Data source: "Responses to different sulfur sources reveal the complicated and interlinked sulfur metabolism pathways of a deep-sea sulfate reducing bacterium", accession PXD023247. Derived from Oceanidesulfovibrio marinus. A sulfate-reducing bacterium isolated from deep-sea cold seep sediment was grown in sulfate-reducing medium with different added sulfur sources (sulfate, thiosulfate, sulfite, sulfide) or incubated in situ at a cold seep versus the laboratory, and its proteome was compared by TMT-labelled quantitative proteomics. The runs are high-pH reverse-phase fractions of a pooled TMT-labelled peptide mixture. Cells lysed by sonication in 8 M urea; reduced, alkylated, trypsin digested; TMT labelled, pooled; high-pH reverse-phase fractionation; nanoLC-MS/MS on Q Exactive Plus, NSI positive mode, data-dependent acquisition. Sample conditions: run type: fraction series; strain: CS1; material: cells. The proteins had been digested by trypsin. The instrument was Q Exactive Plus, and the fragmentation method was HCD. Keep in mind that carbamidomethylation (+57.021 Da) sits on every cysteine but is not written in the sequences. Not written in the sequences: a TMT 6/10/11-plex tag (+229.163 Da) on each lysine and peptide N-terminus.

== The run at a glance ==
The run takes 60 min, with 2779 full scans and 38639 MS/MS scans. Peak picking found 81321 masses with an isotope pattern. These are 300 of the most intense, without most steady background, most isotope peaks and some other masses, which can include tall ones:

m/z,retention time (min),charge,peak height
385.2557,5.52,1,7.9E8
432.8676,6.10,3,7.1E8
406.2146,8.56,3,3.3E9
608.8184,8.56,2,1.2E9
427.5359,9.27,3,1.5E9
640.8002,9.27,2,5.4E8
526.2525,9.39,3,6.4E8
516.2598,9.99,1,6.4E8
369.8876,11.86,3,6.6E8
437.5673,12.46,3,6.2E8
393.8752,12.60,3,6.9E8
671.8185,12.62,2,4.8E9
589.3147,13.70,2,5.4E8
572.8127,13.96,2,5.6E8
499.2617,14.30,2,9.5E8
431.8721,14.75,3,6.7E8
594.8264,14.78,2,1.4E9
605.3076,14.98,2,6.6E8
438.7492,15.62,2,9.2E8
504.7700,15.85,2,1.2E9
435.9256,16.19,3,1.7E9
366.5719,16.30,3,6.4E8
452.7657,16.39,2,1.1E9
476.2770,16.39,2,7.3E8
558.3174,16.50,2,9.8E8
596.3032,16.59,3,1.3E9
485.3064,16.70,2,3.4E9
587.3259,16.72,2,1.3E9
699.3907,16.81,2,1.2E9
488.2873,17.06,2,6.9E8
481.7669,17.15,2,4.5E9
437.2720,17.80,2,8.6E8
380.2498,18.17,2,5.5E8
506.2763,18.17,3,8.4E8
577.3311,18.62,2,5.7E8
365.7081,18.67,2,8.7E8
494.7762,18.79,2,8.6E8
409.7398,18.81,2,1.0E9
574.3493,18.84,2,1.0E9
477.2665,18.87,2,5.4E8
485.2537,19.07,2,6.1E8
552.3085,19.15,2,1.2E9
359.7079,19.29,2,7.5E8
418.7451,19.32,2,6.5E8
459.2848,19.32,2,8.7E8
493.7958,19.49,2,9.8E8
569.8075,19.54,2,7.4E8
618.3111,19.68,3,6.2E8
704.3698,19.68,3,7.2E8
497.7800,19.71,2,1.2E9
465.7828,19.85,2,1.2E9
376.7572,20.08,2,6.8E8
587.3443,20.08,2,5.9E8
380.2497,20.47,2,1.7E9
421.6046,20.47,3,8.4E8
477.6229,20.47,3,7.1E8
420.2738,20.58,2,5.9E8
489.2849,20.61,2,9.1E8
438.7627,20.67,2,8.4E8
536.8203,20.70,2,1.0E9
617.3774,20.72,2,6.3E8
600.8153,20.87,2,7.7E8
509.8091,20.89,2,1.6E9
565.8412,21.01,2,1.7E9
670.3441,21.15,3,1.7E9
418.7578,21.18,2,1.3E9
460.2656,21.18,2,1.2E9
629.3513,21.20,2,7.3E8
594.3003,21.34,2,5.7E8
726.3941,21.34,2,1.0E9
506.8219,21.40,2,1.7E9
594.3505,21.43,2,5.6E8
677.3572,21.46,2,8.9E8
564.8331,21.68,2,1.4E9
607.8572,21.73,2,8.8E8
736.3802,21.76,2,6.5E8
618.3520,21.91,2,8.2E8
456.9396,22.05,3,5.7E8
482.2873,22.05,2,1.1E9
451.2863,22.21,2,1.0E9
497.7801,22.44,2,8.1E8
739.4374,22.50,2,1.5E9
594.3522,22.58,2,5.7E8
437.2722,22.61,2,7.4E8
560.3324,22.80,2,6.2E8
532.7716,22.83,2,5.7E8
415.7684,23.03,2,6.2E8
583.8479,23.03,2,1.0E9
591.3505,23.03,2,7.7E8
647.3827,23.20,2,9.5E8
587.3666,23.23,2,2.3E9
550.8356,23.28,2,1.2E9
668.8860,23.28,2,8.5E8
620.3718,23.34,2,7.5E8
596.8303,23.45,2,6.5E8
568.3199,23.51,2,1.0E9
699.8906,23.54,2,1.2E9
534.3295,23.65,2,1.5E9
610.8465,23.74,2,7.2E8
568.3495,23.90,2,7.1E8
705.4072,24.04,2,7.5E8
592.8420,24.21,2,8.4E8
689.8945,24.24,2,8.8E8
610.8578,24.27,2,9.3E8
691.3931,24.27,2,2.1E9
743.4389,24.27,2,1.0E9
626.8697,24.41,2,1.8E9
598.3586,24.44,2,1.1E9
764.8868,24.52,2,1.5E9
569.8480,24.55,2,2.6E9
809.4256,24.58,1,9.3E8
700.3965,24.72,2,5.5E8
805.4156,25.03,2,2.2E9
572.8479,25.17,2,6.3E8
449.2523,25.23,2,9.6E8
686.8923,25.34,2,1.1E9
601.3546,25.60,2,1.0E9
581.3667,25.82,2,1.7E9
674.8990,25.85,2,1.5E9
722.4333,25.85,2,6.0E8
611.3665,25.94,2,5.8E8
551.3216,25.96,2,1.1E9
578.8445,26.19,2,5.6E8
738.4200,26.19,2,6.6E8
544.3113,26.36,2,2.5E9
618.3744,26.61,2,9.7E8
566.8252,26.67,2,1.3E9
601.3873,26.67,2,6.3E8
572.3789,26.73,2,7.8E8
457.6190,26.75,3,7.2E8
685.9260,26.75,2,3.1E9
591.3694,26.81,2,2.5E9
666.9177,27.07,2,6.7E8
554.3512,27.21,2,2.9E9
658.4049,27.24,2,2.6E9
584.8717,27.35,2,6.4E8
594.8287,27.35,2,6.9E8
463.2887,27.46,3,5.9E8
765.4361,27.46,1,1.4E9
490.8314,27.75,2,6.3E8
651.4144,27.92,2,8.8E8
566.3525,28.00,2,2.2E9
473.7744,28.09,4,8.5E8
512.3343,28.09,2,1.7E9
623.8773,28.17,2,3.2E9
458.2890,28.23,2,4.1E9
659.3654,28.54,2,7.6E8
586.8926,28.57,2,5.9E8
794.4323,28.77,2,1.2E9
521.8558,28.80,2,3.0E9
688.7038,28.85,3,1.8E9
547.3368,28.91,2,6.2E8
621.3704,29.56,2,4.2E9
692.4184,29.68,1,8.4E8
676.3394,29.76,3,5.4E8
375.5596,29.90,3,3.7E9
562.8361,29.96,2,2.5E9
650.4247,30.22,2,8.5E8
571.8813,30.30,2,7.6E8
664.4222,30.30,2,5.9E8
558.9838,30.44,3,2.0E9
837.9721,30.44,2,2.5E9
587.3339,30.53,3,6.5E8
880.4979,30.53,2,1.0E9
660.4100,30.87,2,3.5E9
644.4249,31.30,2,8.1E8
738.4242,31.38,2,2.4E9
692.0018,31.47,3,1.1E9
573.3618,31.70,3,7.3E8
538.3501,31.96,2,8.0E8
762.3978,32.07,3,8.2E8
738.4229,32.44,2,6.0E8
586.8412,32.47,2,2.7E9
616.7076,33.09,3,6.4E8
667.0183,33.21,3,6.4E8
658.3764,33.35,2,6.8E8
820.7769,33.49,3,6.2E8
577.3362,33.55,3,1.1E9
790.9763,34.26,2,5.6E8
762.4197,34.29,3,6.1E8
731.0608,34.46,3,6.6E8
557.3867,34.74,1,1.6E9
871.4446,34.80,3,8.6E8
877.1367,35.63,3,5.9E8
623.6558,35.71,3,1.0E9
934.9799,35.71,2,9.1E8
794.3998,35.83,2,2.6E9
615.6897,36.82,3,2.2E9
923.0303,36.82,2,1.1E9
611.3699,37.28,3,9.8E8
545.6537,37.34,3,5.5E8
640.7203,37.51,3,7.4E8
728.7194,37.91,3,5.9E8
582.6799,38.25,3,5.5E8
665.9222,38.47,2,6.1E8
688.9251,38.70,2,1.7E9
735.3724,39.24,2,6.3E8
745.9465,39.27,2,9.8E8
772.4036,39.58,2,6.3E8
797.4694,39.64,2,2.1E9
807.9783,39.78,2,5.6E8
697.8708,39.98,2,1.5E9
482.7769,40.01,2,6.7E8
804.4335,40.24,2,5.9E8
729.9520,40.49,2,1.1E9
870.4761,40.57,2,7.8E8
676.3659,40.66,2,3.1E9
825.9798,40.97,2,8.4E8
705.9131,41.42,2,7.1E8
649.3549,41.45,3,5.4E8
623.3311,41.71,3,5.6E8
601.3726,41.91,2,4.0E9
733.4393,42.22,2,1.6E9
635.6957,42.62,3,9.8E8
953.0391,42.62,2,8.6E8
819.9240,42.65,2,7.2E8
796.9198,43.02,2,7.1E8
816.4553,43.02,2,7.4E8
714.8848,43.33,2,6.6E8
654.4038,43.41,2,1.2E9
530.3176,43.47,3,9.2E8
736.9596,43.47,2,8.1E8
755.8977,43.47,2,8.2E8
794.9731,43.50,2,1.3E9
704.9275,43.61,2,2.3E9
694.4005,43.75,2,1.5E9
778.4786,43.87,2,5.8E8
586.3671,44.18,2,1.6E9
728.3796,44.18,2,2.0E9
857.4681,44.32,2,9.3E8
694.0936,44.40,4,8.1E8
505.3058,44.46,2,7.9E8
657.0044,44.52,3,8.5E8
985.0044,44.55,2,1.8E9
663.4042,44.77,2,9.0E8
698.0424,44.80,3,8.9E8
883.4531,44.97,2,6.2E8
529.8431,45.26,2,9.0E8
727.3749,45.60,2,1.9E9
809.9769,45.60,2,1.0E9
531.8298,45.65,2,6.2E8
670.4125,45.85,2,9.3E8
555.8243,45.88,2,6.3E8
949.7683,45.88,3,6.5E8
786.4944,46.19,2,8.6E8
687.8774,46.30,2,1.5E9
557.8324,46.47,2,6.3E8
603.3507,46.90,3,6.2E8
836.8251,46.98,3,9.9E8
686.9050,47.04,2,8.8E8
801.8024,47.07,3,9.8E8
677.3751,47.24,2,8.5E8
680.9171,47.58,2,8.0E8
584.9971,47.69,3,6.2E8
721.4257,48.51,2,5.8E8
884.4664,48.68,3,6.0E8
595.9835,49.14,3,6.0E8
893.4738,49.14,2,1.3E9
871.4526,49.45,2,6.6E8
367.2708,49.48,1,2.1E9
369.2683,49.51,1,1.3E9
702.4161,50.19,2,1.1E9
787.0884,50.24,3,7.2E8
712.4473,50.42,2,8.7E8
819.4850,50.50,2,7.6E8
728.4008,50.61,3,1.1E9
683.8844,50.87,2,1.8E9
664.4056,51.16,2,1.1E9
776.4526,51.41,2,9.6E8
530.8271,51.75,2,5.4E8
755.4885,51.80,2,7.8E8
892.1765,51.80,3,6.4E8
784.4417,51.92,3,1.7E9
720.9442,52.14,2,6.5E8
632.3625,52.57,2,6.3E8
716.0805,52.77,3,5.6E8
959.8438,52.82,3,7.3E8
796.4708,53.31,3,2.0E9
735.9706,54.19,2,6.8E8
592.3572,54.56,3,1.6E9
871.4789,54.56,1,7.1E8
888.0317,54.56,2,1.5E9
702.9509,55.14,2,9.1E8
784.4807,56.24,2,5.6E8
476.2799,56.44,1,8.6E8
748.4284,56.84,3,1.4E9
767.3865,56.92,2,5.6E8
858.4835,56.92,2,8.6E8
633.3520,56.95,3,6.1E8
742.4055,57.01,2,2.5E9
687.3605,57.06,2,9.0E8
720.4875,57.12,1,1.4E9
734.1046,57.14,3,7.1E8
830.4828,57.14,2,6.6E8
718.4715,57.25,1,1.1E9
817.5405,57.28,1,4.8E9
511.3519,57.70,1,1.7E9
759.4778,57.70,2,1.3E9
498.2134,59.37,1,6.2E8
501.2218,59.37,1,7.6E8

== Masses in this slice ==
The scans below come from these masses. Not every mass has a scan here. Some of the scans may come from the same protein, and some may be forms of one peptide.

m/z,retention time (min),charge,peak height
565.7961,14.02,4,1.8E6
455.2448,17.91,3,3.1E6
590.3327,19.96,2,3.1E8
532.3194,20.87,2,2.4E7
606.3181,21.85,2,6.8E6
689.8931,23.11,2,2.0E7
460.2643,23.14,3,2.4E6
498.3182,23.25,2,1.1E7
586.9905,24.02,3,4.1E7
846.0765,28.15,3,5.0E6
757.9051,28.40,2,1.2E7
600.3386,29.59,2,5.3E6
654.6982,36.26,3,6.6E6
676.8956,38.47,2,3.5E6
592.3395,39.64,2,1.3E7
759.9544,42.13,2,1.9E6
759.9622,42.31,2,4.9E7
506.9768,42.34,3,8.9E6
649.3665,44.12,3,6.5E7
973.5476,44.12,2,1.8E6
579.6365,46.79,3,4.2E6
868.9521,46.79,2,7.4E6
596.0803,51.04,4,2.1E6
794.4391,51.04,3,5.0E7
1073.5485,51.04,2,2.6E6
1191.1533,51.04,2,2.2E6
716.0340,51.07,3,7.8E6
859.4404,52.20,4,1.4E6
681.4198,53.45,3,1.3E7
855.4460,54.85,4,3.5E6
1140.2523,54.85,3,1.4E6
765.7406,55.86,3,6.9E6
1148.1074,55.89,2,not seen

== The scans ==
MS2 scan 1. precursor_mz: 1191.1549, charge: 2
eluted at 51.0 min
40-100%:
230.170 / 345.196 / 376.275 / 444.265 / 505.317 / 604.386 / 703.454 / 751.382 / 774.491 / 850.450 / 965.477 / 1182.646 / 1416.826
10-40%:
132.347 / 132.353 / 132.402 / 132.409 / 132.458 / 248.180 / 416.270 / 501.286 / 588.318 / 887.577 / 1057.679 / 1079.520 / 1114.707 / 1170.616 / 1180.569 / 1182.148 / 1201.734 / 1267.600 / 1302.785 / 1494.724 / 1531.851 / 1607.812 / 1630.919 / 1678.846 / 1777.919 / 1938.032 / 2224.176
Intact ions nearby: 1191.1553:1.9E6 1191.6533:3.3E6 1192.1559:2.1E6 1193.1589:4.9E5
First choice: DVGSYVDNTSGGLLAVVEK - 99%
From: Efflux RND transporter periplasmic adaptor subunit (E8L03_11755, A0ABX6NG16)
Matched peaks:
965.477,b7
376.275,y1
604.386,y3
1182.646,prec-NH3(2+)
505.317,y2
230.170,whole tag
345.196,b1
1416.826,y12
703.454,y4
774.491,y5
751.382,b5
850.450,b6
444.265,b2
1182.148,prec-H2O(2+)
588.318,b4
887.577,y6
501.286,b3
1531.851,y13
1201.734,y10
1607.812,b14
1678.846,b15
1114.707,y9
416.270,a2
1494.724,b13
1079.520,b8
1180.569,b9
1302.785,y11
1777.919,b16
1267.600,b10
1057.679,y8
1630.919,y14
1938.032,y17

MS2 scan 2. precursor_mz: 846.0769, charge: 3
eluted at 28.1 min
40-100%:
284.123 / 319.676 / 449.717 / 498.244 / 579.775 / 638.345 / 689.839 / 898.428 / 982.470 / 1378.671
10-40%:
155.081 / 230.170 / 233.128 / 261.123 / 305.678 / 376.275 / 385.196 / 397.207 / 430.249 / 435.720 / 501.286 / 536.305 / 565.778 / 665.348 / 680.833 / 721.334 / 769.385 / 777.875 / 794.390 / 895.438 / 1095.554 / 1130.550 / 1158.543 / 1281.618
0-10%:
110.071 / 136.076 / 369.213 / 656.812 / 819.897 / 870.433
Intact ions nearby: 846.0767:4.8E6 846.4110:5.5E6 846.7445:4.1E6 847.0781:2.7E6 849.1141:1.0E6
First choice: AEAHMEPYPGELSTEECK - 99%
From: Heme b synthase (ahbD, A0A6P1ZKC5)
Matched peaks:
449.717,b6(2+)
498.244,b7(2+)
898.428,b6
689.839,y10(2+)
982.470,y6
319.676,b4(2+)
1378.671,y10
284.123,internal-PGE
638.345,b4
579.775,b8(2+)
1158.543,b8
233.128,internal-PY-CO
536.305,y2
665.348,y3
721.334,b11(2+)
895.438,y5
769.385,b5
794.390,y4
397.207,internal-PGEL
385.196,b5(2+)
1095.554,y7
376.275,y1
501.286,b3
777.875,b12(2+)
1130.550,a8
430.249,b2
1281.618,y9
230.170,whole tag
261.123,internal-PY
680.833,y10-H2O(2+)
155.081,internal-PG
136.076,imm. Y
819.897,y12(2+)
110.071,imm. H
870.433,a6
656.812,b10(2+)

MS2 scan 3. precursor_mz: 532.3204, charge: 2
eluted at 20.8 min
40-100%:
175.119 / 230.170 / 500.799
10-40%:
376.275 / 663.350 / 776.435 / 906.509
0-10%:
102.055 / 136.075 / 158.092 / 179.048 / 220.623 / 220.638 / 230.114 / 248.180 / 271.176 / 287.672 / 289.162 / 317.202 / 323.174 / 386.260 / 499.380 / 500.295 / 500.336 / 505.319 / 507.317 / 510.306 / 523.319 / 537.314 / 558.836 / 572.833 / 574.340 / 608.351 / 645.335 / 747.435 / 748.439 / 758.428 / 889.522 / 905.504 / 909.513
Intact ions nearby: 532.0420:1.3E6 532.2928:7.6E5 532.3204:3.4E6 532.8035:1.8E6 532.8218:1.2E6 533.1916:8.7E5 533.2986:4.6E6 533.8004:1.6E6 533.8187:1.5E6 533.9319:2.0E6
First choice: SASTSLLR - 98%
From: Sulfotransferase (DQK91_10535, A0A6P1ZGW5)
Matched peaks:
175.119,y1
230.170,whole tag
776.435,b6
663.350,b5
523.319,prec-H2O(2+)
158.092,y1-NH3
271.176,y2-NH3
317.202,b1
645.335,b5-H2O
748.439,a6
889.522,b7
747.435,y7
758.428,b6-H2O

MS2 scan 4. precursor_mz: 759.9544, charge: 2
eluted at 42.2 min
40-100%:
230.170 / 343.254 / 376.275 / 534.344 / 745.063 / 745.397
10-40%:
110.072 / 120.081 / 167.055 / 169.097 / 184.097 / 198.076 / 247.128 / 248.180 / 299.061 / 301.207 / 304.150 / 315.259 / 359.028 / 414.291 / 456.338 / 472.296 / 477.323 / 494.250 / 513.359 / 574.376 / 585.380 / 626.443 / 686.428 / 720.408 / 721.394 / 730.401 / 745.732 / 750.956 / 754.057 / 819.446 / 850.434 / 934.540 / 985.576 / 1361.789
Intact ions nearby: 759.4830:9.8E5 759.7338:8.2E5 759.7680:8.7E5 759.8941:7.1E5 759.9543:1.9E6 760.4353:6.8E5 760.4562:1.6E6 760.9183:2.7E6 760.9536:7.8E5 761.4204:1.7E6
First choice: LEITLADGTK - 90%
From: Efflux RND transporter periplasmic adaptor subunit (E8L03_11755, A0ABX6NG16)
Matched peaks:
230.170,whole tag
343.254,b1
534.344,y3
376.275,y1
472.296,b2
985.576,b7
315.259,a1
477.323,y2
585.380,b3
934.540,y7
750.956,prec-H2O(2+)
720.408,y5
686.428,b4

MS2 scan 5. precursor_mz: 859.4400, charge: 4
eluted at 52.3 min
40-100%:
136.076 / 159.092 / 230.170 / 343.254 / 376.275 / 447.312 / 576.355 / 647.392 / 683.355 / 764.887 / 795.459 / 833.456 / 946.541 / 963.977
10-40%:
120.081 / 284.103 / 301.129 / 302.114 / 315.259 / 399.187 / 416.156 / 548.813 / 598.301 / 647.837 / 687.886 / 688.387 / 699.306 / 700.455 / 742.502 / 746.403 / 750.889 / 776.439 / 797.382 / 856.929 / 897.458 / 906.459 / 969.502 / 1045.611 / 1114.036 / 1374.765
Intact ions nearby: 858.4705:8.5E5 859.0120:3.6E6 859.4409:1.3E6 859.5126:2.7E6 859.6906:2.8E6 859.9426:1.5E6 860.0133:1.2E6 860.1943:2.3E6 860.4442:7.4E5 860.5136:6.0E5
First choice: AM(ox)DVIGHPEVAYPSVDWNYVLGEAEAK - 99%
From: MBL fold metallo-hydrolase (DQK91_08175, A0A6P1ZHB3)
Matched peaks:
159.092,imm. W
764.887,b12(2+)
833.456,y6
447.312,y2
963.977,b16(2+)
376.275,y1
576.355,y3
647.392,y4
230.170,whole tag
136.076,imm. Y
683.355,b11(2+)
946.541,y7
399.187,internal-PSVD
776.439,y5
1114.036,b18(2+)
301.129,internal-WN
647.837,b10(2+)
897.458,b15-H2O(2+)
302.114,internal-DW
969.502,b7
416.156,internal-DWN
906.459,b15(2+)
1045.611,y8
856.929,b14(2+)
699.306,internal-PSVDWN
598.301,b9(2+)

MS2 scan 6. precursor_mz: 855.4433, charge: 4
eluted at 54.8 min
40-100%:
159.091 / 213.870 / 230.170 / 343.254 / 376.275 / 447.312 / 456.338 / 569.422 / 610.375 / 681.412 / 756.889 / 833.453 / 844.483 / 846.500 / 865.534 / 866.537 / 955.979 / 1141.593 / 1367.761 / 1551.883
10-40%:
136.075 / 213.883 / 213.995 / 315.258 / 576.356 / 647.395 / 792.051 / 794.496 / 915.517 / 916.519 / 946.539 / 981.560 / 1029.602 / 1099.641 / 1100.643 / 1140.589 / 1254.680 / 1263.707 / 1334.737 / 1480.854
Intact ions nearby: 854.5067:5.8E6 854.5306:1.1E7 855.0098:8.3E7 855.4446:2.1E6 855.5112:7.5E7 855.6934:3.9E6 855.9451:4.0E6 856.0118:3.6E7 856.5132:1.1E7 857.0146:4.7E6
Compared with scan 5, the neutral mass is about 15.99 Da lighter. The peaks in common include that scan's y1, y2, y3, y4, y6 and y7. Shifted by that mass, divided by the ion's charge: that scan's b12(2+) to 756.889, b16(2+) to 955.979.
First choice: AMDVIGHPEVAYPSVDWNYVLGEAEAK - 90%
From: MBL fold metallo-hydrolase (DQK91_08175, A0A6P1ZHB3)
Matched peaks:
376.275,y1
447.312,y2
230.170,whole tag
159.091,imm. W
756.889,b12(2+)
955.979,b16(2+)
833.453,y6
136.075,imm. Y
576.356,y3
946.539,y7
647.395,y4
Likely co-fragmented peptide: LLLCDALAYAK (2+, m/z 855.01): b2 456.338, b3 569.422, y3 610.375, y4 681.412, y5 794.496, b5 844.483, y6 865.534, b6 915.517, b8 1099.641, y8 1140.589

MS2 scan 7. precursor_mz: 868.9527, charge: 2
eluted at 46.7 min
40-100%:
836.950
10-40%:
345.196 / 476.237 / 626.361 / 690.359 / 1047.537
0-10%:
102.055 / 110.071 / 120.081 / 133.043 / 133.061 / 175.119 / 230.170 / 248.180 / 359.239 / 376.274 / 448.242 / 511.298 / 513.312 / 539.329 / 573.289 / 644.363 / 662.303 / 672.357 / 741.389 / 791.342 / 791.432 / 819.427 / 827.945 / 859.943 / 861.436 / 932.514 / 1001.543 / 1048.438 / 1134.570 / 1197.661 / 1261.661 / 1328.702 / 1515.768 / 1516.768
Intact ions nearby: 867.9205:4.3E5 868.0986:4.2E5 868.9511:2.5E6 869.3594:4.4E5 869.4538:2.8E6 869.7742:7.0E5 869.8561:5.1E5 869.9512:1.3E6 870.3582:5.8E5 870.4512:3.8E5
First choice: DMPVFLDSPM(ox)AIR - 99%
From: MBL fold metallo-hydrolase (DQK91_08175, A0A6P1ZHB3)
Matched peaks:
836.950,prec-CH4SO(2+)
345.196,b1
626.361,y6-CH4SO
476.237,b2
1047.537,b7
690.359,y6
175.119,y1
230.170,whole tag
1197.661,y11-CH4SO
448.242,a2
672.357,b4
819.427,b5
120.081,imm. F
1134.570,b8
1328.702,y12-CH4SO
1261.661,y11
1001.543,y9-CH4SO
359.239,y3
644.363,a4
932.514,b6
859.943,prec-H2O(2+)
573.289,b3
539.329,y5-CH4SO
791.432,a5
741.389,y7-CH4SO

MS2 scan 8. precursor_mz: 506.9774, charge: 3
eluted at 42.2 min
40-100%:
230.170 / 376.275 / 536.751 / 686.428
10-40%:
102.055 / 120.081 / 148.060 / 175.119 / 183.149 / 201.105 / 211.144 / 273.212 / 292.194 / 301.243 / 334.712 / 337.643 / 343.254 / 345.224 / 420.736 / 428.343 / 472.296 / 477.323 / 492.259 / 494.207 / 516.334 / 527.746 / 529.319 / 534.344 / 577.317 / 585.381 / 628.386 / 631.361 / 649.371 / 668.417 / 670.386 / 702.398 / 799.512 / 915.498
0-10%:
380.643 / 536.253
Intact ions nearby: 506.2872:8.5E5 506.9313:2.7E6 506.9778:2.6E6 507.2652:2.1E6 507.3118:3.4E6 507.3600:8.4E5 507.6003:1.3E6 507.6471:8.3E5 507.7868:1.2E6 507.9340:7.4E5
Same neutral mass as scan 4, at another charge and at about the same time. Recurring here: that scan's b1, b2, b3, b4, y1, y2 and y3.
First choice: LEITLADGTK - 99%
From: Efflux RND transporter periplasmic adaptor subunit (E8L03_11755, A0ABX6NG16)
Matched peaks:
376.275,y1
230.170,whole tag
686.428,b4
668.417,b4-H2O
534.344,y3
343.254,b1
649.371,y4
472.296,b2
585.381,b3
631.361,y4-H2O
102.055,imm. E
799.512,b5
477.323,y2
516.334,y3-H2O
702.398,y5-H2O

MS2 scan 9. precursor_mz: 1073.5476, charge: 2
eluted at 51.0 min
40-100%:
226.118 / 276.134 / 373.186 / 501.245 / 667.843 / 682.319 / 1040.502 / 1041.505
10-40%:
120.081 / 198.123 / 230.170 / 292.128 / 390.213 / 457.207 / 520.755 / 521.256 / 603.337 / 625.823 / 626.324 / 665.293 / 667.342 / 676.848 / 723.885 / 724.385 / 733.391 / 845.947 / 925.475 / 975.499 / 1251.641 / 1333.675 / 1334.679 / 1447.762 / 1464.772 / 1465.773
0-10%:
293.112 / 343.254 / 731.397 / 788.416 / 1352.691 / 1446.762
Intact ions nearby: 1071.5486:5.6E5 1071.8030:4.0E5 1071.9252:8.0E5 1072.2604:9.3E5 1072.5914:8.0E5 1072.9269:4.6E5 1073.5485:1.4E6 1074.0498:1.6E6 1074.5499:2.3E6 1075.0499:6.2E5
First choice: IMEQGHDPLTLPQFQY - 99%
From: MBL fold metallo-hydrolase (DQK91_08175, A0A6P1ZHB3)
Matched peaks:
226.118,internal-PQ
682.319,y5
1041.505,b7 M+1
1040.502,b7
373.186,internal-PQF
276.134,internal-QF
501.245,internal-PQFQ
667.342,b10-H2O(2+)
457.207,y3
1334.679,b10-H2O M+1
120.081,imm. F
665.293,y5-NH3
925.475,b6
230.170,whole tag
723.885,b11-H2O(2+)
198.123,internal-PQ-CO
1464.772,b11
1333.675,b10-H2O
625.823,b9(2+)
292.128,y2-H2O
603.337,b3
293.112,y2-NH3
343.254,b1
1446.762,b11-H2O
788.416,b5
731.397,b4

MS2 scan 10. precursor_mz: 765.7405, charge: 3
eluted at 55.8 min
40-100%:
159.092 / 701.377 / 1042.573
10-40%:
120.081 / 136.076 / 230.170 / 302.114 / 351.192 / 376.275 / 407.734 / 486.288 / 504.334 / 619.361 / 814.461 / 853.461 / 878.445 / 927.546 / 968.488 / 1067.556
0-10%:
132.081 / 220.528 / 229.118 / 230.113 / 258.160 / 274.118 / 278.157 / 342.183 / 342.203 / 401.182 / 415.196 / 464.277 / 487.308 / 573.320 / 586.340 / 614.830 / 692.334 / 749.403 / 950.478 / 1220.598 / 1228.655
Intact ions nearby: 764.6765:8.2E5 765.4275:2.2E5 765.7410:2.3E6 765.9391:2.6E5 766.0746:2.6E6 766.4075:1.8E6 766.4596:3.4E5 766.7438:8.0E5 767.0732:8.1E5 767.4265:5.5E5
First choice: AGQSQILDWVDSFDQK - 99%
From: MBL fold metallo-hydrolase (DQK91_08175, A0A6P1ZHB3)
Matched peaks:
159.092,imm. W
1042.573,b8
701.377,b5
968.488,y6
504.334,y2
376.275,y1
619.361,y3
814.461,b6
120.081,imm. F
853.461,y5
230.170,whole tag
927.546,b7
302.114,internal-DW
1067.556,y7
486.288,b3
487.308,y2-NH3
274.118,internal-DW-CO
749.403,y4-NH3
229.118,internal-LD
1228.655,b9
573.320,b4
401.182,internal-DWV
950.478,y6-H2O
415.196,internal-LDW
342.203,internal-ILD

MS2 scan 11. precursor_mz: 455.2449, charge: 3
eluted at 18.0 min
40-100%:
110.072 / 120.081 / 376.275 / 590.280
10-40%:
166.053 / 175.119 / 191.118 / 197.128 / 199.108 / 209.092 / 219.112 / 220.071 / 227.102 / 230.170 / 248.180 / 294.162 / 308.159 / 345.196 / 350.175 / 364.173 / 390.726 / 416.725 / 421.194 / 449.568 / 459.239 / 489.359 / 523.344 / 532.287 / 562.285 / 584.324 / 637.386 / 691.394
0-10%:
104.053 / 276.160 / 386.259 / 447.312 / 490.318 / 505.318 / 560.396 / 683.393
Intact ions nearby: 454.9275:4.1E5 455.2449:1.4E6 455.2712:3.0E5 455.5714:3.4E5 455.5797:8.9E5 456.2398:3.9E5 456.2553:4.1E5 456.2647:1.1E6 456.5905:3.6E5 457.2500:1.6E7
First choice: N(deam)NMHNFK - 95%
From: Heme b synthase (ahbD, A0A6P1ZKC5)
Matched peaks:
110.072,imm. H
376.275,y1
120.081,imm. F
590.280,b3
230.170,whole tag
523.344,y2
637.386,y3
459.239,b2
562.285,a3
449.568,prec-NH3(3+)
345.196,b1
421.194,b5(2+)
364.173,b4(2+)
104.053,imm. M

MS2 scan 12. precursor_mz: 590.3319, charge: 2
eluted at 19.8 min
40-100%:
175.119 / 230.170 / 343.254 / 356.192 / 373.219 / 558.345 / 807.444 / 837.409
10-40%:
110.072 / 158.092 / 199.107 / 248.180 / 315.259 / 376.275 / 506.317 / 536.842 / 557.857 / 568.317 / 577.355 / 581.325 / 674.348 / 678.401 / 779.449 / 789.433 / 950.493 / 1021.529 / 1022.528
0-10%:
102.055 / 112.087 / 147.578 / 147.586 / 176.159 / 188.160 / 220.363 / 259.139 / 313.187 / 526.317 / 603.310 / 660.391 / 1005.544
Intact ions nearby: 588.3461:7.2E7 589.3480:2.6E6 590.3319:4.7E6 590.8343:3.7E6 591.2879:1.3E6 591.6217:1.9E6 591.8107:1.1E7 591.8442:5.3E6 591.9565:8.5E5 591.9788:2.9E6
First choice: IYATEPTR - 99%
From: MBL fold metallo-hydrolase (DQK91_08175, A0A6P1ZHB3)
Matched peaks:
373.219,y3
230.170,whole tag
175.119,y1
807.444,b5
343.254,b1
837.409,y7
356.192,y3-NH3
315.259,a1
506.317,b2
678.401,b4
577.355,b3
779.449,a5
581.325,prec-H2O(2+)
674.348,y6
158.092,y1-NH3
789.433,b5-H2O
199.107,internal-PT
1005.544,b7
603.310,y5
660.391,b4-H2O
112.087,imm. R-NH3
259.139,y2-NH3
102.055,imm. E

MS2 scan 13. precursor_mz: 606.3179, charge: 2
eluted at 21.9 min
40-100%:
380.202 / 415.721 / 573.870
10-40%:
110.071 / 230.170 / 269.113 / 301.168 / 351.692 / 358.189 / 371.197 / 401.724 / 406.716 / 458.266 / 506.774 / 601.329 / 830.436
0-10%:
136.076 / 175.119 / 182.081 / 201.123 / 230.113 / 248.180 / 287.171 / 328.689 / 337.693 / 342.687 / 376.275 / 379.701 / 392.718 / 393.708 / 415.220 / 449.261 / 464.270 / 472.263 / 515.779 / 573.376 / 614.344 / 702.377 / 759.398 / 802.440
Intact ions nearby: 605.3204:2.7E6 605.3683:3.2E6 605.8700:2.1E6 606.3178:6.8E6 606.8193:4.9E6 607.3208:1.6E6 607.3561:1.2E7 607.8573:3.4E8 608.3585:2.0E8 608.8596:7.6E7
First choice: YAHTGAISY - 99%
From: Efflux RND transporter periplasmic adaptor subunit (E8L03_11755, A0ABX6NG16)
Matched peaks:
415.721,b6(2+)
380.202,b5(2+)
371.197,b5-H2O(2+)
351.692,b4(2+)
406.716,b6-H2O(2+)
269.113,y2
506.774,b8-H2O(2+)
230.170,whole tag
601.329,b3
110.071,imm. H
830.436,b6
472.263,b7(2+)
464.270,b2
182.081,y1
515.779,b8(2+)
201.123,internal-IS
230.113,internal-TGA
342.687,b4-H2O(2+)
759.398,b5
802.440,a6
702.377,b4
136.076,imm. Y

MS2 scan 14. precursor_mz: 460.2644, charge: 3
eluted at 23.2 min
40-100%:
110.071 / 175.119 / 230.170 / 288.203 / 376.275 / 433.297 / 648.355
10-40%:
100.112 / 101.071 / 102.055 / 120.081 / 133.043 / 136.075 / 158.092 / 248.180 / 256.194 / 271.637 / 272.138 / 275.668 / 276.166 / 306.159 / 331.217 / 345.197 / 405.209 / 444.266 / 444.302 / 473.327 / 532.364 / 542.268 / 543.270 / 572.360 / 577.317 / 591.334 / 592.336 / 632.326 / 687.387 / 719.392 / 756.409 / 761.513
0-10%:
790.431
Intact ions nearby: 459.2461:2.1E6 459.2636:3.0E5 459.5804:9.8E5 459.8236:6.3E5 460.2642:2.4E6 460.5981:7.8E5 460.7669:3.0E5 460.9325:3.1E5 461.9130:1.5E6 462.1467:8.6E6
First choice: TLQDCVGK - 99%
From: Phosphate/phosphite/phosphonate ABC transporter substrate-binding protein (E8L03_16715, A0ABX6NL18)
Matched peaks:
433.297,y2
230.170,whole tag
376.275,y1
444.302,b2
101.071,imm. Q
687.387,b4
532.364,y3
572.360,b3
133.043,imm. C(cam)
331.217,b1

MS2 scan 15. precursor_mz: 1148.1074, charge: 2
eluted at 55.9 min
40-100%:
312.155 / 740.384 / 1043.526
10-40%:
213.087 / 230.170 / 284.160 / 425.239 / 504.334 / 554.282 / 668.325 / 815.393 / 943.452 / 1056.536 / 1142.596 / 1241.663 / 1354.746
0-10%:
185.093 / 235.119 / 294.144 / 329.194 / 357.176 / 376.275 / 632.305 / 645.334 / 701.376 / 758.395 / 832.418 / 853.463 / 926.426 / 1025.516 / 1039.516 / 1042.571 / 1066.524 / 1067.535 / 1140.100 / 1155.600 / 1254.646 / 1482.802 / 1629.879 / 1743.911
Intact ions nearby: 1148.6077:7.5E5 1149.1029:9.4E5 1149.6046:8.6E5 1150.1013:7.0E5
The same neutral mass as scan 10, at another charge and at about the same time. Shared peaks include that scan's b5, b8, y1, y2 and y5.
First choice: AGQSQILDWVDSFDQK - 80%
From: MBL fold metallo-hydrolase (DQK91_08175, A0A6P1ZHB3), if the peptide is right
Matched peaks:
504.334,y2
230.170,whole tag
1042.571,b8
376.275,y1
853.463,y5
701.376,b5

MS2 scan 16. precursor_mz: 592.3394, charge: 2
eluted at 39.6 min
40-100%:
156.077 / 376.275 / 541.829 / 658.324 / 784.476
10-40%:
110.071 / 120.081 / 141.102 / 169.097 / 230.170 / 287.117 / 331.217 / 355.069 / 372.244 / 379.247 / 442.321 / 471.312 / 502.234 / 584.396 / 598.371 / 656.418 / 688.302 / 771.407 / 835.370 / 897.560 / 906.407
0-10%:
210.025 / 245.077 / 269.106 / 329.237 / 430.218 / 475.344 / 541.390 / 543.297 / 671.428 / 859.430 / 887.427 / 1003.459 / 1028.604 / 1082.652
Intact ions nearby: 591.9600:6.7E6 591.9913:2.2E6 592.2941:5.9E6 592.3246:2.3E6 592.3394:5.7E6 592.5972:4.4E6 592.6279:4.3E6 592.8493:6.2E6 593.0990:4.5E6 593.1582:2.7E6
First choice: VIVDQIMH - 99%
From: Efflux RND transporter periplasmic adaptor subunit (E8L03_11755, A0ABX6NG16)
Matched peaks:
156.077,y1
784.476,b5
110.071,imm. H
230.170,whole tag
287.117,y2
656.418,b4
897.560,b6
442.321,b2
541.390,b3
329.237,b1
1028.604,b7
269.106,y2-H2O

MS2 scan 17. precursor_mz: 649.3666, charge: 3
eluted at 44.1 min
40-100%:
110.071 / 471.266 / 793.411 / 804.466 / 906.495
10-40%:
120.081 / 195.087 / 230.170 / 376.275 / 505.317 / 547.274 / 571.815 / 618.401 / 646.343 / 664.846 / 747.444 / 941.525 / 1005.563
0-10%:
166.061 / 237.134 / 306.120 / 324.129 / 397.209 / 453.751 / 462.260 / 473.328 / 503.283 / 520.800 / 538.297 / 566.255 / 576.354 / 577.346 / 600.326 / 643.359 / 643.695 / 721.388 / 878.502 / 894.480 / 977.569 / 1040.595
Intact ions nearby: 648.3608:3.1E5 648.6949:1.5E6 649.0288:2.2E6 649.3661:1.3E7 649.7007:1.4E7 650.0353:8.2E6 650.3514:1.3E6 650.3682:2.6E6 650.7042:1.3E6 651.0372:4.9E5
First choice: GMEVFLVHGELEK - 99%
From: MBL fold metallo-hydrolase (DQK91_08175, A0A6P1ZHB3)
Matched peaks:
110.071,imm. H
804.466,y5
471.266,y6(2+)
906.495,b6
793.411,b5
1005.563,b7
120.081,imm. F
646.343,b4
618.401,y3
941.525,y6
376.275,y1
505.317,y2
747.444,y4
195.087,internal-HG
230.170,whole tag
664.846,b10(2+)
571.815,b8(2+)
547.274,b3
600.326,b9(2+)
324.129,internal-HGE
462.260,y6-H2O(2+)
520.800,y7(2+)
237.134,internal-VH
643.695,prec-NH3(3+)
721.388,b11(2+)
1040.595,y7
977.569,a7
878.502,a6
643.359,prec-H2O(3+)
577.346,y8(2+)
306.120,internal-HGE-H2O

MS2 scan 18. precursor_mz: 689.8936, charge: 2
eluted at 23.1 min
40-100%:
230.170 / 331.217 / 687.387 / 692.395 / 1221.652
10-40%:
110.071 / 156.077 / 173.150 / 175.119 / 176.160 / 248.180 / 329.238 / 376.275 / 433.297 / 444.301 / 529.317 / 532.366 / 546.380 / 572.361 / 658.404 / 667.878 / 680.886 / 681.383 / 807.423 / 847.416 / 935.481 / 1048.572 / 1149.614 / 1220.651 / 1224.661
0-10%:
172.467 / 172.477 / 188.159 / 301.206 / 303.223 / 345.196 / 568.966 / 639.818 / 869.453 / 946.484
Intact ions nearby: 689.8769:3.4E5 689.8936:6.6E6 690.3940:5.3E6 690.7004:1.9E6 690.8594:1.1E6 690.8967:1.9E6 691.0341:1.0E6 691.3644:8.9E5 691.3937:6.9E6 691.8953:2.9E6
The same neutral mass as scan 14, in a different charge state and at about the same time. Shared peaks include that scan's b1, b2, b3, b4, y1, y2 and y3.
First choice: TLQDCVGK - 99%
From: Phosphate/phosphite/phosphonate ABC transporter substrate-binding protein (E8L03_16715, A0ABX6NL18)
Matched peaks:
230.170,whole tag
692.395,y4
687.387,b4
331.217,b1
376.275,y1
433.297,y2
681.383,prec-NH3(2+)
444.301,b2
680.886,prec-H2O(2+)
572.361,b3
807.423,y5
935.481,y6
1048.572,y7
847.416,b5
532.366,y3
946.484,b6
303.223,a1

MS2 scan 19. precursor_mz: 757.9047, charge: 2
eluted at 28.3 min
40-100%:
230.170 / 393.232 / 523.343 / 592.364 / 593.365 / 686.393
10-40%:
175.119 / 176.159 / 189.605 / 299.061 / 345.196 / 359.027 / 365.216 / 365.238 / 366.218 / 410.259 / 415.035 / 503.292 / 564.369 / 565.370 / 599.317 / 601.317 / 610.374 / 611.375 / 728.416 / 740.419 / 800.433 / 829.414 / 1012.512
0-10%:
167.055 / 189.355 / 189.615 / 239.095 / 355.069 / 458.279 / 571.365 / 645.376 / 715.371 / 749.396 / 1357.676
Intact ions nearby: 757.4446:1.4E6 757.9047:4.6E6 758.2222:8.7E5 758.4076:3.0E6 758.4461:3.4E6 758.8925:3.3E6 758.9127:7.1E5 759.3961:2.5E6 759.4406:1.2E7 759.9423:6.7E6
First choice: DLLDNPDQTVR - 99%
From: Sulfotransferase (DQK91_10535, A0A6P1ZGW5)
Matched peaks:
230.170,whole tag
686.393,b4
503.292,y4
829.414,y7
175.119,y1
345.196,b1
1012.512,b7
800.433,b5
458.279,b2
571.365,b3
749.396,prec-NH3(2+)
715.371,y6

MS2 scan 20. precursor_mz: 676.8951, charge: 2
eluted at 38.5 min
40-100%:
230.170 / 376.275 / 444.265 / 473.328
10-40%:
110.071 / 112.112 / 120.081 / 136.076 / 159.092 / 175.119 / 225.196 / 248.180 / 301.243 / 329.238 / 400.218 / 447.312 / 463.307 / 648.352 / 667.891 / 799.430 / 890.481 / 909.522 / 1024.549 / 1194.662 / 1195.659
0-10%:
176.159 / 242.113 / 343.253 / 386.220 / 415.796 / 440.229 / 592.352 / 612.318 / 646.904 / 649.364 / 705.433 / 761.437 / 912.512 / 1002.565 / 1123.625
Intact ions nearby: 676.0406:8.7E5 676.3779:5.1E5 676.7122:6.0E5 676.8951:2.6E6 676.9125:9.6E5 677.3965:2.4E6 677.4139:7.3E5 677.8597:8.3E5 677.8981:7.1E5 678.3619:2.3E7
First choice: VN(deam)GFLESK - 99%
From: Efflux RND transporter periplasmic adaptor subunit (E8L03_11755, A0ABX6NG16)
Matched peaks:
230.170,whole tag
444.265,b2
376.275,y1
909.522,y6
329.238,b1
463.307,y2
120.081,imm. F
301.243,a1
1024.549,y7
667.891,prec-H2O(2+)
890.481,b6
648.352,b4
705.433,y4
592.352,y3
761.437,b5

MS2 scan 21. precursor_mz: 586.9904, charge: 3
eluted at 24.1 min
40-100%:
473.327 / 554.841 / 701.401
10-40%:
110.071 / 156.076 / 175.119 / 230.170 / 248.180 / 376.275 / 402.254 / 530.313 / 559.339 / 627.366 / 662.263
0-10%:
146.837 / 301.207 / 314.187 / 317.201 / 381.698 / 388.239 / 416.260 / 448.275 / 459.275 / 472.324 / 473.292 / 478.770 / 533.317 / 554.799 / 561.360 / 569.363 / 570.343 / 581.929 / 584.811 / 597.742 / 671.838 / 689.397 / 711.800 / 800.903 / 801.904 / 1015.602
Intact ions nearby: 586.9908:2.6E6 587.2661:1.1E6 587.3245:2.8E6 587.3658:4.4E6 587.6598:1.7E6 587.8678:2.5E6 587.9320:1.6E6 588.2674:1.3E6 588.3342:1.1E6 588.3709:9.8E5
First choice: TAPQIDTNTGSAVVR - 80%
From: Efflux RND transporter periplasmic adaptor subunit (E8L03_11755, A0ABX6NG16), if the peptide is right
Matched peaks:
230.170,whole tag
627.366,b4
175.119,y1
402.254,b2
689.397,y7
570.343,y6-H2O

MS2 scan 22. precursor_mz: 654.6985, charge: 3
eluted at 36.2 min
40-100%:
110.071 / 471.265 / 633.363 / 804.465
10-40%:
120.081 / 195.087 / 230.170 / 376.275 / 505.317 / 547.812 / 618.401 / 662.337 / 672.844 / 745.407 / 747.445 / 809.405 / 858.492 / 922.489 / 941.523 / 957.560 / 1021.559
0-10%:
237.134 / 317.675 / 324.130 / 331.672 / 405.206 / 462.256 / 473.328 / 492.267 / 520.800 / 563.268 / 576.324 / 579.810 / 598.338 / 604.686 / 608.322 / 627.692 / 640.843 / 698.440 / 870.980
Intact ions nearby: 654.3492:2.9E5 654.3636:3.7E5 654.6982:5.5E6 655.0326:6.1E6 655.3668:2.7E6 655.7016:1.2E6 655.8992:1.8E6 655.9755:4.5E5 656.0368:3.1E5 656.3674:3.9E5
Relative to scan 17, the neutral mass is about 16.00 Da heavier. Shared peaks include that scan's y1, y2, y3, y4, y5, y6, y6(2+) and y7(2+). Moved by the same mass: that scan's b3 to 563.268, b4 to 662.337, b5 to 809.405, b6 to 922.489, b7 to 1021.559.
First choice: GM(ox)EVFLVHGELEK - 99%
From: MBL fold metallo-hydrolase (DQK91_08175, A0A6P1ZHB3)
Matched peaks:
110.071,imm. H
471.265,y6(2+)
804.465,y5
633.363,prec-CH4SO(3+)
376.275,y1
941.523,y6
1021.559,b7
922.489,b6
618.401,y3
505.317,y2
957.560,b7-CH4SO
809.405,b5
858.492,b6-CH4SO
230.170,whole tag
120.081,imm. F
747.445,y4
745.407,b5-CH4SO
662.337,b4
195.087,internal-HG
672.844,b10(2+)
579.810,b8(2+)
520.800,y7(2+)
608.322,b9(2+)
237.134,internal-VH
324.130,internal-HGE
598.338,b4-CH4SO
563.268,b3
462.256,y6-H2O(2+)

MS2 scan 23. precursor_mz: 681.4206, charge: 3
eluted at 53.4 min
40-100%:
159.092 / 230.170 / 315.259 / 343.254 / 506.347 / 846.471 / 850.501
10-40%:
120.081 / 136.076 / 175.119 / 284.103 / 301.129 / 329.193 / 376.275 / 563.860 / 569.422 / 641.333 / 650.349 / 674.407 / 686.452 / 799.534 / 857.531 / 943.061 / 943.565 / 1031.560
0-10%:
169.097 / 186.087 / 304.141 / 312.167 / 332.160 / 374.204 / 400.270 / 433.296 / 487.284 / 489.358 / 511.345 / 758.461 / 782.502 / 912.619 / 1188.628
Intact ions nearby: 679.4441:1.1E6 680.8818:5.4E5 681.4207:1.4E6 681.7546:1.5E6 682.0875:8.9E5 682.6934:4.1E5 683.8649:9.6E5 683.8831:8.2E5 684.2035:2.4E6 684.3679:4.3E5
First choice: IPAYLEDVILKPGR - 99%
From: MBL fold metallo-hydrolase (DQK91_08175, A0A6P1ZHB3)
Matched peaks:
343.254,b1
230.170,whole tag
850.501,y13(2+)
506.347,y7(2+)
315.259,a1
329.193,y3
136.076,imm. Y
1031.560,b7
674.407,b4
799.534,y5
857.531,b11(2+)
175.119,y1
563.860,y8(2+)
686.452,y4
332.160,internal-PAY
169.097,internal-PA
912.619,y6
511.345,b3
782.502,y5-NH3
312.167,y3-NH3
400.270,y5(2+)

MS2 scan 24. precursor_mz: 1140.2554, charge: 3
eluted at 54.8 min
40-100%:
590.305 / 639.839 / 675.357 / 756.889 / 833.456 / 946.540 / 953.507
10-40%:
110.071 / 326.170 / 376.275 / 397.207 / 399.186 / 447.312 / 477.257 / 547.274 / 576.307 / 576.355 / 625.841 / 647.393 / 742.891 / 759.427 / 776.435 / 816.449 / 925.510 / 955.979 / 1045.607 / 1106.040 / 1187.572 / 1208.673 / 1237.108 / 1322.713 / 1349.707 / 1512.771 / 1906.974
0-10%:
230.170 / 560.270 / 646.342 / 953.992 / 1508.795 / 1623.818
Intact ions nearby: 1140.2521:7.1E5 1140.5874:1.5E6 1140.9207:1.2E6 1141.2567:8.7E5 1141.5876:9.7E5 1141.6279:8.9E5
Same neutral mass as scan 6, in a different charge state and at about the same time. Recurring here: scan 6's b12(2+), b16(2+), y1, y2, y3, y4, y6 and y7.
First choice: AMDVIGHPEVAYPSVDWNYVLGEAEAK - 99%
From: MBL fold metallo-hydrolase (DQK91_08175, A0A6P1ZHB3)
Matched peaks:
675.357,b11(2+)
833.456,y6
946.540,y7
756.889,b12(2+)
953.507,b7
590.305,b9(2+)
639.839,b10(2+)
647.393,y4
1045.607,y8
816.449,b6
376.275,y1
447.312,y2
955.979,b16(2+)
1512.771,b12
1187.572,b19(2+)
547.274,b3
1906.974,y15
477.257,b7(2+)
576.355,y3
1106.040,b18(2+)
759.427,b5
397.207,internal-PEVA
1208.673,y9
1322.713,y10
326.170,internal-PEV
399.186,internal-PSVD
925.510,a7
776.435,y5
1349.707,b11
110.071,imm. H
1237.108,b20(2+)
646.342,b4
230.170,whole tag
1508.795,y11
560.270,internal-PEVAY
953.992,y15(2+)
1623.818,y12

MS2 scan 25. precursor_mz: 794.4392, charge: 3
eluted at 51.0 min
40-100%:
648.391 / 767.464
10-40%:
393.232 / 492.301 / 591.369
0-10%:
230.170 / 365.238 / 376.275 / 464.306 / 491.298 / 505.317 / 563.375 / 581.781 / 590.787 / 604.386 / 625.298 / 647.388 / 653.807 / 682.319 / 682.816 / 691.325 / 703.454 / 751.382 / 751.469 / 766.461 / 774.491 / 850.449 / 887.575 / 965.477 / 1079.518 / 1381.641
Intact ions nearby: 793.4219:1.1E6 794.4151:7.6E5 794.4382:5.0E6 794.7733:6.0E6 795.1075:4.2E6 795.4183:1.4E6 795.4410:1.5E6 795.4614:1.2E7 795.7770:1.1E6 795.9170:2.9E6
The same neutral mass as scan 1, in a different charge state and at about the same time. Shared peaks include scan 1's b7, b8, y1, y2, y3, y4, y5 and y6.
First choice: DVGSYVDNTSGGLLAVVEK - 90%
From: Efflux RND transporter periplasmic adaptor subunit (E8L03_11755, A0ABX6NG16)
Matched peaks:
604.386,y3
505.317,y2
376.275,y1
230.170,whole tag
703.454,y4
774.491,y5
850.449,b6
887.575,y6
965.477,b7
751.382,b5
1079.518,b8
1381.641,b12

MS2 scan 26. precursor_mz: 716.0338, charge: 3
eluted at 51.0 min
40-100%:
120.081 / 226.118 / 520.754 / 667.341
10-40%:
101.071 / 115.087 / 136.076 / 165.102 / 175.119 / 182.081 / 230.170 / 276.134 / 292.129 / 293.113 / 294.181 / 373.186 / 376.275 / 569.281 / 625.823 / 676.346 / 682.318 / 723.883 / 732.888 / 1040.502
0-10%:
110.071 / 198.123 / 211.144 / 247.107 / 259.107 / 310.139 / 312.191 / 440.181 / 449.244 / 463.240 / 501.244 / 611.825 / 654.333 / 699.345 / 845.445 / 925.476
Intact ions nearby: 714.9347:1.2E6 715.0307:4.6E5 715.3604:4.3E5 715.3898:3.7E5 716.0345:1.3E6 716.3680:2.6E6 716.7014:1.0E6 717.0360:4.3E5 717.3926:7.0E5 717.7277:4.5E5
The same neutral mass as scan 9, at another charge and at about the same time. Recurring here: scan 9's b6, b7, b9(2+) and y5.
First choice: IMEQGHDPLTLPQFQY - 99%
From: MBL fold metallo-hydrolase (DQK91_08175, A0A6P1ZHB3)
Matched peaks:
667.341,b10-H2O(2+)
120.081,imm. F
520.754,b7(2+)
226.118,internal-PQ
1040.502,b7
723.883,b11-H2O(2+)
276.134,internal-QF
292.129,y2-H2O
625.823,b9(2+)
293.113,y2-NH3
294.181,internal-PLT-H2O
676.346,b10(2+)
373.186,internal-PQF
569.281,b8(2+)
732.888,b11(2+)
136.076,imm. Y
230.170,whole tag
182.081,y1
101.071,imm. Q
682.318,y5
310.139,y2
501.244,internal-PQFQ
198.123,internal-PQ-CO
925.476,b6
699.345,y12-H2O(2+)
110.071,imm. H
845.445,b13(2+)
211.144,internal-PL
463.240,b6(2+)
312.191,internal-PLT
440.181,y3-NH3

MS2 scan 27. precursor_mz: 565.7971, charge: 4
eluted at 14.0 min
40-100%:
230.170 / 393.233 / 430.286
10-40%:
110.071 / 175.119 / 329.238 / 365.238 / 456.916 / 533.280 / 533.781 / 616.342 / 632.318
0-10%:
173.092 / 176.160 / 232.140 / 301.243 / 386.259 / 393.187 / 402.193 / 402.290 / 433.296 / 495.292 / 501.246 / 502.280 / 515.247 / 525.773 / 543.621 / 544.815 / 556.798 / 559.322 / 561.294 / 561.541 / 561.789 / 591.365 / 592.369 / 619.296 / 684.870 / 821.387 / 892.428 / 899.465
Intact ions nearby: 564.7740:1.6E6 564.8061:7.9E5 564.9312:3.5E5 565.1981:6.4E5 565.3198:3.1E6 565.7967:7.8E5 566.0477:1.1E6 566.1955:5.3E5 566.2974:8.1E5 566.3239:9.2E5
First choice: MEETTAHNQKPGMTAR - 99%
From: Efflux RND transporter periplasmic adaptor subunit (E8L03_11755, A0ABX6NG16)
Matched peaks:
230.170,whole tag
110.071,imm. H
616.342,y9(2+)
175.119,y1
632.318,y6
456.916,y10(3+)
559.322,y8(2+)
543.621,b10(3+)
892.428,b6
684.870,y10(2+)
561.541,prec-NH3(4+)
561.789,prec-NH3(4+) M+1
821.387,b5
495.292,y7(2+)
619.296,b3
561.294,prec-H2O(4+)
515.247,b7(2+)

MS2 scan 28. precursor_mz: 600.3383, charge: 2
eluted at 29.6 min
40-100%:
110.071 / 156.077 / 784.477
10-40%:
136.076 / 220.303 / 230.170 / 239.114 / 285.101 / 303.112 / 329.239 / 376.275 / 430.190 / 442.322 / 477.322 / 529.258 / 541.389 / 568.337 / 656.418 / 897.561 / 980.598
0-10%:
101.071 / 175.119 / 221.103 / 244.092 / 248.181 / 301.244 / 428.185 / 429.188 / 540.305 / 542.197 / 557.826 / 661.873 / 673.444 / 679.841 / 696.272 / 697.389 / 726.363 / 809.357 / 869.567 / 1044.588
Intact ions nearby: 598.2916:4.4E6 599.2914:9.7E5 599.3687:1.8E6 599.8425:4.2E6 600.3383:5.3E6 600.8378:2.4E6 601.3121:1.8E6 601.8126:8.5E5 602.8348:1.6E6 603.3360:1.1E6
Relative to scan 16, this peptide measures about 16.00 Da heavier. Shared peaks include scan 16's b1, b2, b3, b4, b5, b6 and y1. Moved by the same mass: that scan's b7 to 1044.588, y2 to 303.112.
First choice: VIVDQIM(ox)H - 99%
From: Efflux RND transporter periplasmic adaptor subunit (E8L03_11755, A0ABX6NG16)
Matched peaks:
156.077,y1
110.071,imm. H
784.477,b5
568.337,prec-CH4SO(2+)
656.418,b4
239.114,y2-CH4SO
897.561,b6
230.170,whole tag
303.112,y2
541.389,b3
285.101,y2-H2O
329.239,b1
980.598,b7-CH4SO
442.322,b2
1044.588,b7
101.071,imm. Q
301.244,a1
869.567,a6
244.092,internal-DQ

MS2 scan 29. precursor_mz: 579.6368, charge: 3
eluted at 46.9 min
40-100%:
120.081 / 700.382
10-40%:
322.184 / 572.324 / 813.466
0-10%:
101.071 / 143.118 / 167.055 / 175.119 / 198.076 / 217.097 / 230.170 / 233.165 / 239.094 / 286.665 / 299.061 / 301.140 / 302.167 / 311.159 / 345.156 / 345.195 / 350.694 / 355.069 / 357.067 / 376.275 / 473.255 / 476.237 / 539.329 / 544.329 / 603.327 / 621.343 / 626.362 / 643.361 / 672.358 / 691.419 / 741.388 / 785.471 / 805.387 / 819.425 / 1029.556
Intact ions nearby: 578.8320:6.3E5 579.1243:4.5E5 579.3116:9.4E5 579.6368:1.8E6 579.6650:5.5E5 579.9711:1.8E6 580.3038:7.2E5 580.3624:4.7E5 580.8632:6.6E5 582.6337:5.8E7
Same neutral mass as scan 7, in a different charge state and at about the same time. Recurring here: scan 7's b1, b2, b4, b5 and y1.
First choice: DMPVFLDSPM(ox)AIR - 99%
From: MBL fold metallo-hydrolase (DQK91_08175, A0A6P1ZHB3)
Matched peaks:
120.081,imm. F
672.358,b4
476.237,b2
819.425,b5
175.119,y1
741.388,y7-CH4SO
230.170,whole tag
626.362,y6-CH4SO
805.387,y7
345.195,b1
539.329,y5-CH4SO
302.167,y5(2+)
603.327,y5

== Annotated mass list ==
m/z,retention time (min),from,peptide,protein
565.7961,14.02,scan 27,MEETTAHNQKPGMTAR,Efflux RND transporter periplasmic adaptor subunit (A0ABX6NG16)
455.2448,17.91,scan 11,N(deam)NMHNFK,ahbD
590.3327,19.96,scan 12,IYATEPTR,MBL fold metallo-hydrolase (A0A6P1ZHB3)
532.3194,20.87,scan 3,SASTSLLR,Sulfotransferase (A0A6P1ZGW5)
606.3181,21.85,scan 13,YAHTGAISY,Efflux RND transporter periplasmic adaptor subunit (A0ABX6NG16)
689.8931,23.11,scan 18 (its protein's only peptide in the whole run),TLQDCVGK,Phosphate/phosphite/phosphonate ABC transporter substrate-binding protein (A0ABX6NL18) (rests on one peptide)
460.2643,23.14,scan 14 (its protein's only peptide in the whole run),TLQDCVGK,Phosphate/phosphite/phosphonate ABC transporter substrate-binding protein (A0ABX6NL18) (rests on one peptide)
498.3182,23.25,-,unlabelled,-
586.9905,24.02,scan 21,TAPQIDTNTGSAVVR (uncertain),"Efflux RND transporter periplasmic adaptor subunit (A0ABX6NG16), if the peptide is right"
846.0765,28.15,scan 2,AEAHMEPYPGELSTEECK,ahbD
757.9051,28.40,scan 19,DLLDNPDQTVR,Sulfotransferase (A0A6P1ZGW5)
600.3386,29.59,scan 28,VIVDQIM(ox)H,Efflux RND transporter periplasmic adaptor subunit (A0ABX6NG16)
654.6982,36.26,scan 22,GM(ox)EVFLVHGELEK,MBL fold metallo-hydrolase (A0A6P1ZHB3)
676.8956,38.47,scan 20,VN(deam)GFLESK,Efflux RND transporter periplasmic adaptor subunit (A0ABX6NG16)
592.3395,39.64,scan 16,VIVDQIMH,Efflux RND transporter periplasmic adaptor subunit (A0ABX6NG16)
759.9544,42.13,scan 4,LEITLADGTK,Efflux RND transporter periplasmic adaptor subunit (A0ABX6NG16)
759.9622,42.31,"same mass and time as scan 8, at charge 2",LEITLADGTK,Efflux RND transporter periplasmic adaptor subunit (A0ABX6NG16)
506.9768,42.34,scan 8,LEITLADGTK,Efflux RND transporter periplasmic adaptor subunit (A0ABX6NG16)
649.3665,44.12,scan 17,GMEVFLVHGELEK,MBL fold metallo-hydrolase (A0A6P1ZHB3)
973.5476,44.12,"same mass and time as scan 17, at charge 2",GMEVFLVHGELEK,MBL fold metallo-hydrolase (A0A6P1ZHB3)
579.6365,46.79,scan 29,DMPVFLDSPM(ox)AIR,MBL fold metallo-hydrolase (A0A6P1ZHB3)
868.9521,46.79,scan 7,DMPVFLDSPM(ox)AIR,MBL fold metallo-hydrolase (A0A6P1ZHB3)
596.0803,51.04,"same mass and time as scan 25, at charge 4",DVGSYVDNTSGGLLAVVEK,Efflux RND transporter periplasmic adaptor subunit (A0ABX6NG16)
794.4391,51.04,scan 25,DVGSYVDNTSGGLLAVVEK,Efflux RND transporter periplasmic adaptor subunit (A0ABX6NG16)
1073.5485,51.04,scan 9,IMEQGHDPLTLPQFQY,MBL fold metallo-hydrolase (A0A6P1ZHB3)
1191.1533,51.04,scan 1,DVGSYVDNTSGGLLAVVEK,Efflux RND transporter periplasmic adaptor subunit (A0ABX6NG16)
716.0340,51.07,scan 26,IMEQGHDPLTLPQFQY,MBL fold metallo-hydrolase (A0A6P1ZHB3)
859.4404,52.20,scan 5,AM(ox)DVIGHPEVAYPSVDWNYVLGEAEAK,MBL fold metallo-hydrolase (A0A6P1ZHB3)
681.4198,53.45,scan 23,IPAYLEDVILKPGR,MBL fold metallo-hydrolase (A0A6P1ZHB3)
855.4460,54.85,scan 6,AMDVIGHPEVAYPSVDWNYVLGEAEAK,MBL fold metallo-hydrolase (A0A6P1ZHB3)
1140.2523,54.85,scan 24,AMDVIGHPEVAYPSVDWNYVLGEAEAK,MBL fold metallo-hydrolase (A0A6P1ZHB3)
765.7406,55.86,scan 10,AGQSQILDWVDSFDQK,MBL fold metallo-hydrolase (A0A6P1ZHB3)
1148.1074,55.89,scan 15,AGQSQILDWVDSFDQK (uncertain),"MBL fold metallo-hydrolase (A0A6P1ZHB3), if the peptide is right"

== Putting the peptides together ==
- Scans 1, 4, 8, 13, 16, 20, 25, 27 and 28: 6 peptides of Efflux RND transporter periplasmic adaptor subunit (E8L03_11755, A0ABX6NG16). These scans cover residues 1-16, 91-98, 209-227, 264-282 and 378-385 of its 412 residues. Scan 21 may belong here too.
- Scans 2 and 11: 2 peptides of Heme b synthase (ahbD, A0A6P1ZKC5). These scans cover residues 74-91 and 205-211 of its 402 residues.
- Scans 3 and 19: 2 peptides of Sulfotransferase (DQK91_10535, A0A6P1ZGW5). These scans cover residues 9-16 and 168-178 of its 207 residues.
- Scans 5, 6, 7, 9, 10, 12, 17, 22, 23, 24, 26 and 29: 7 peptides of MBL fold metallo-hydrolase (DQK91_08175, A0A6P1ZHB3). These scans cover residues 82-89, 282-294, 313-328, 419-447 and 465-505 of its 545 residues. Scan 15 may belong here too.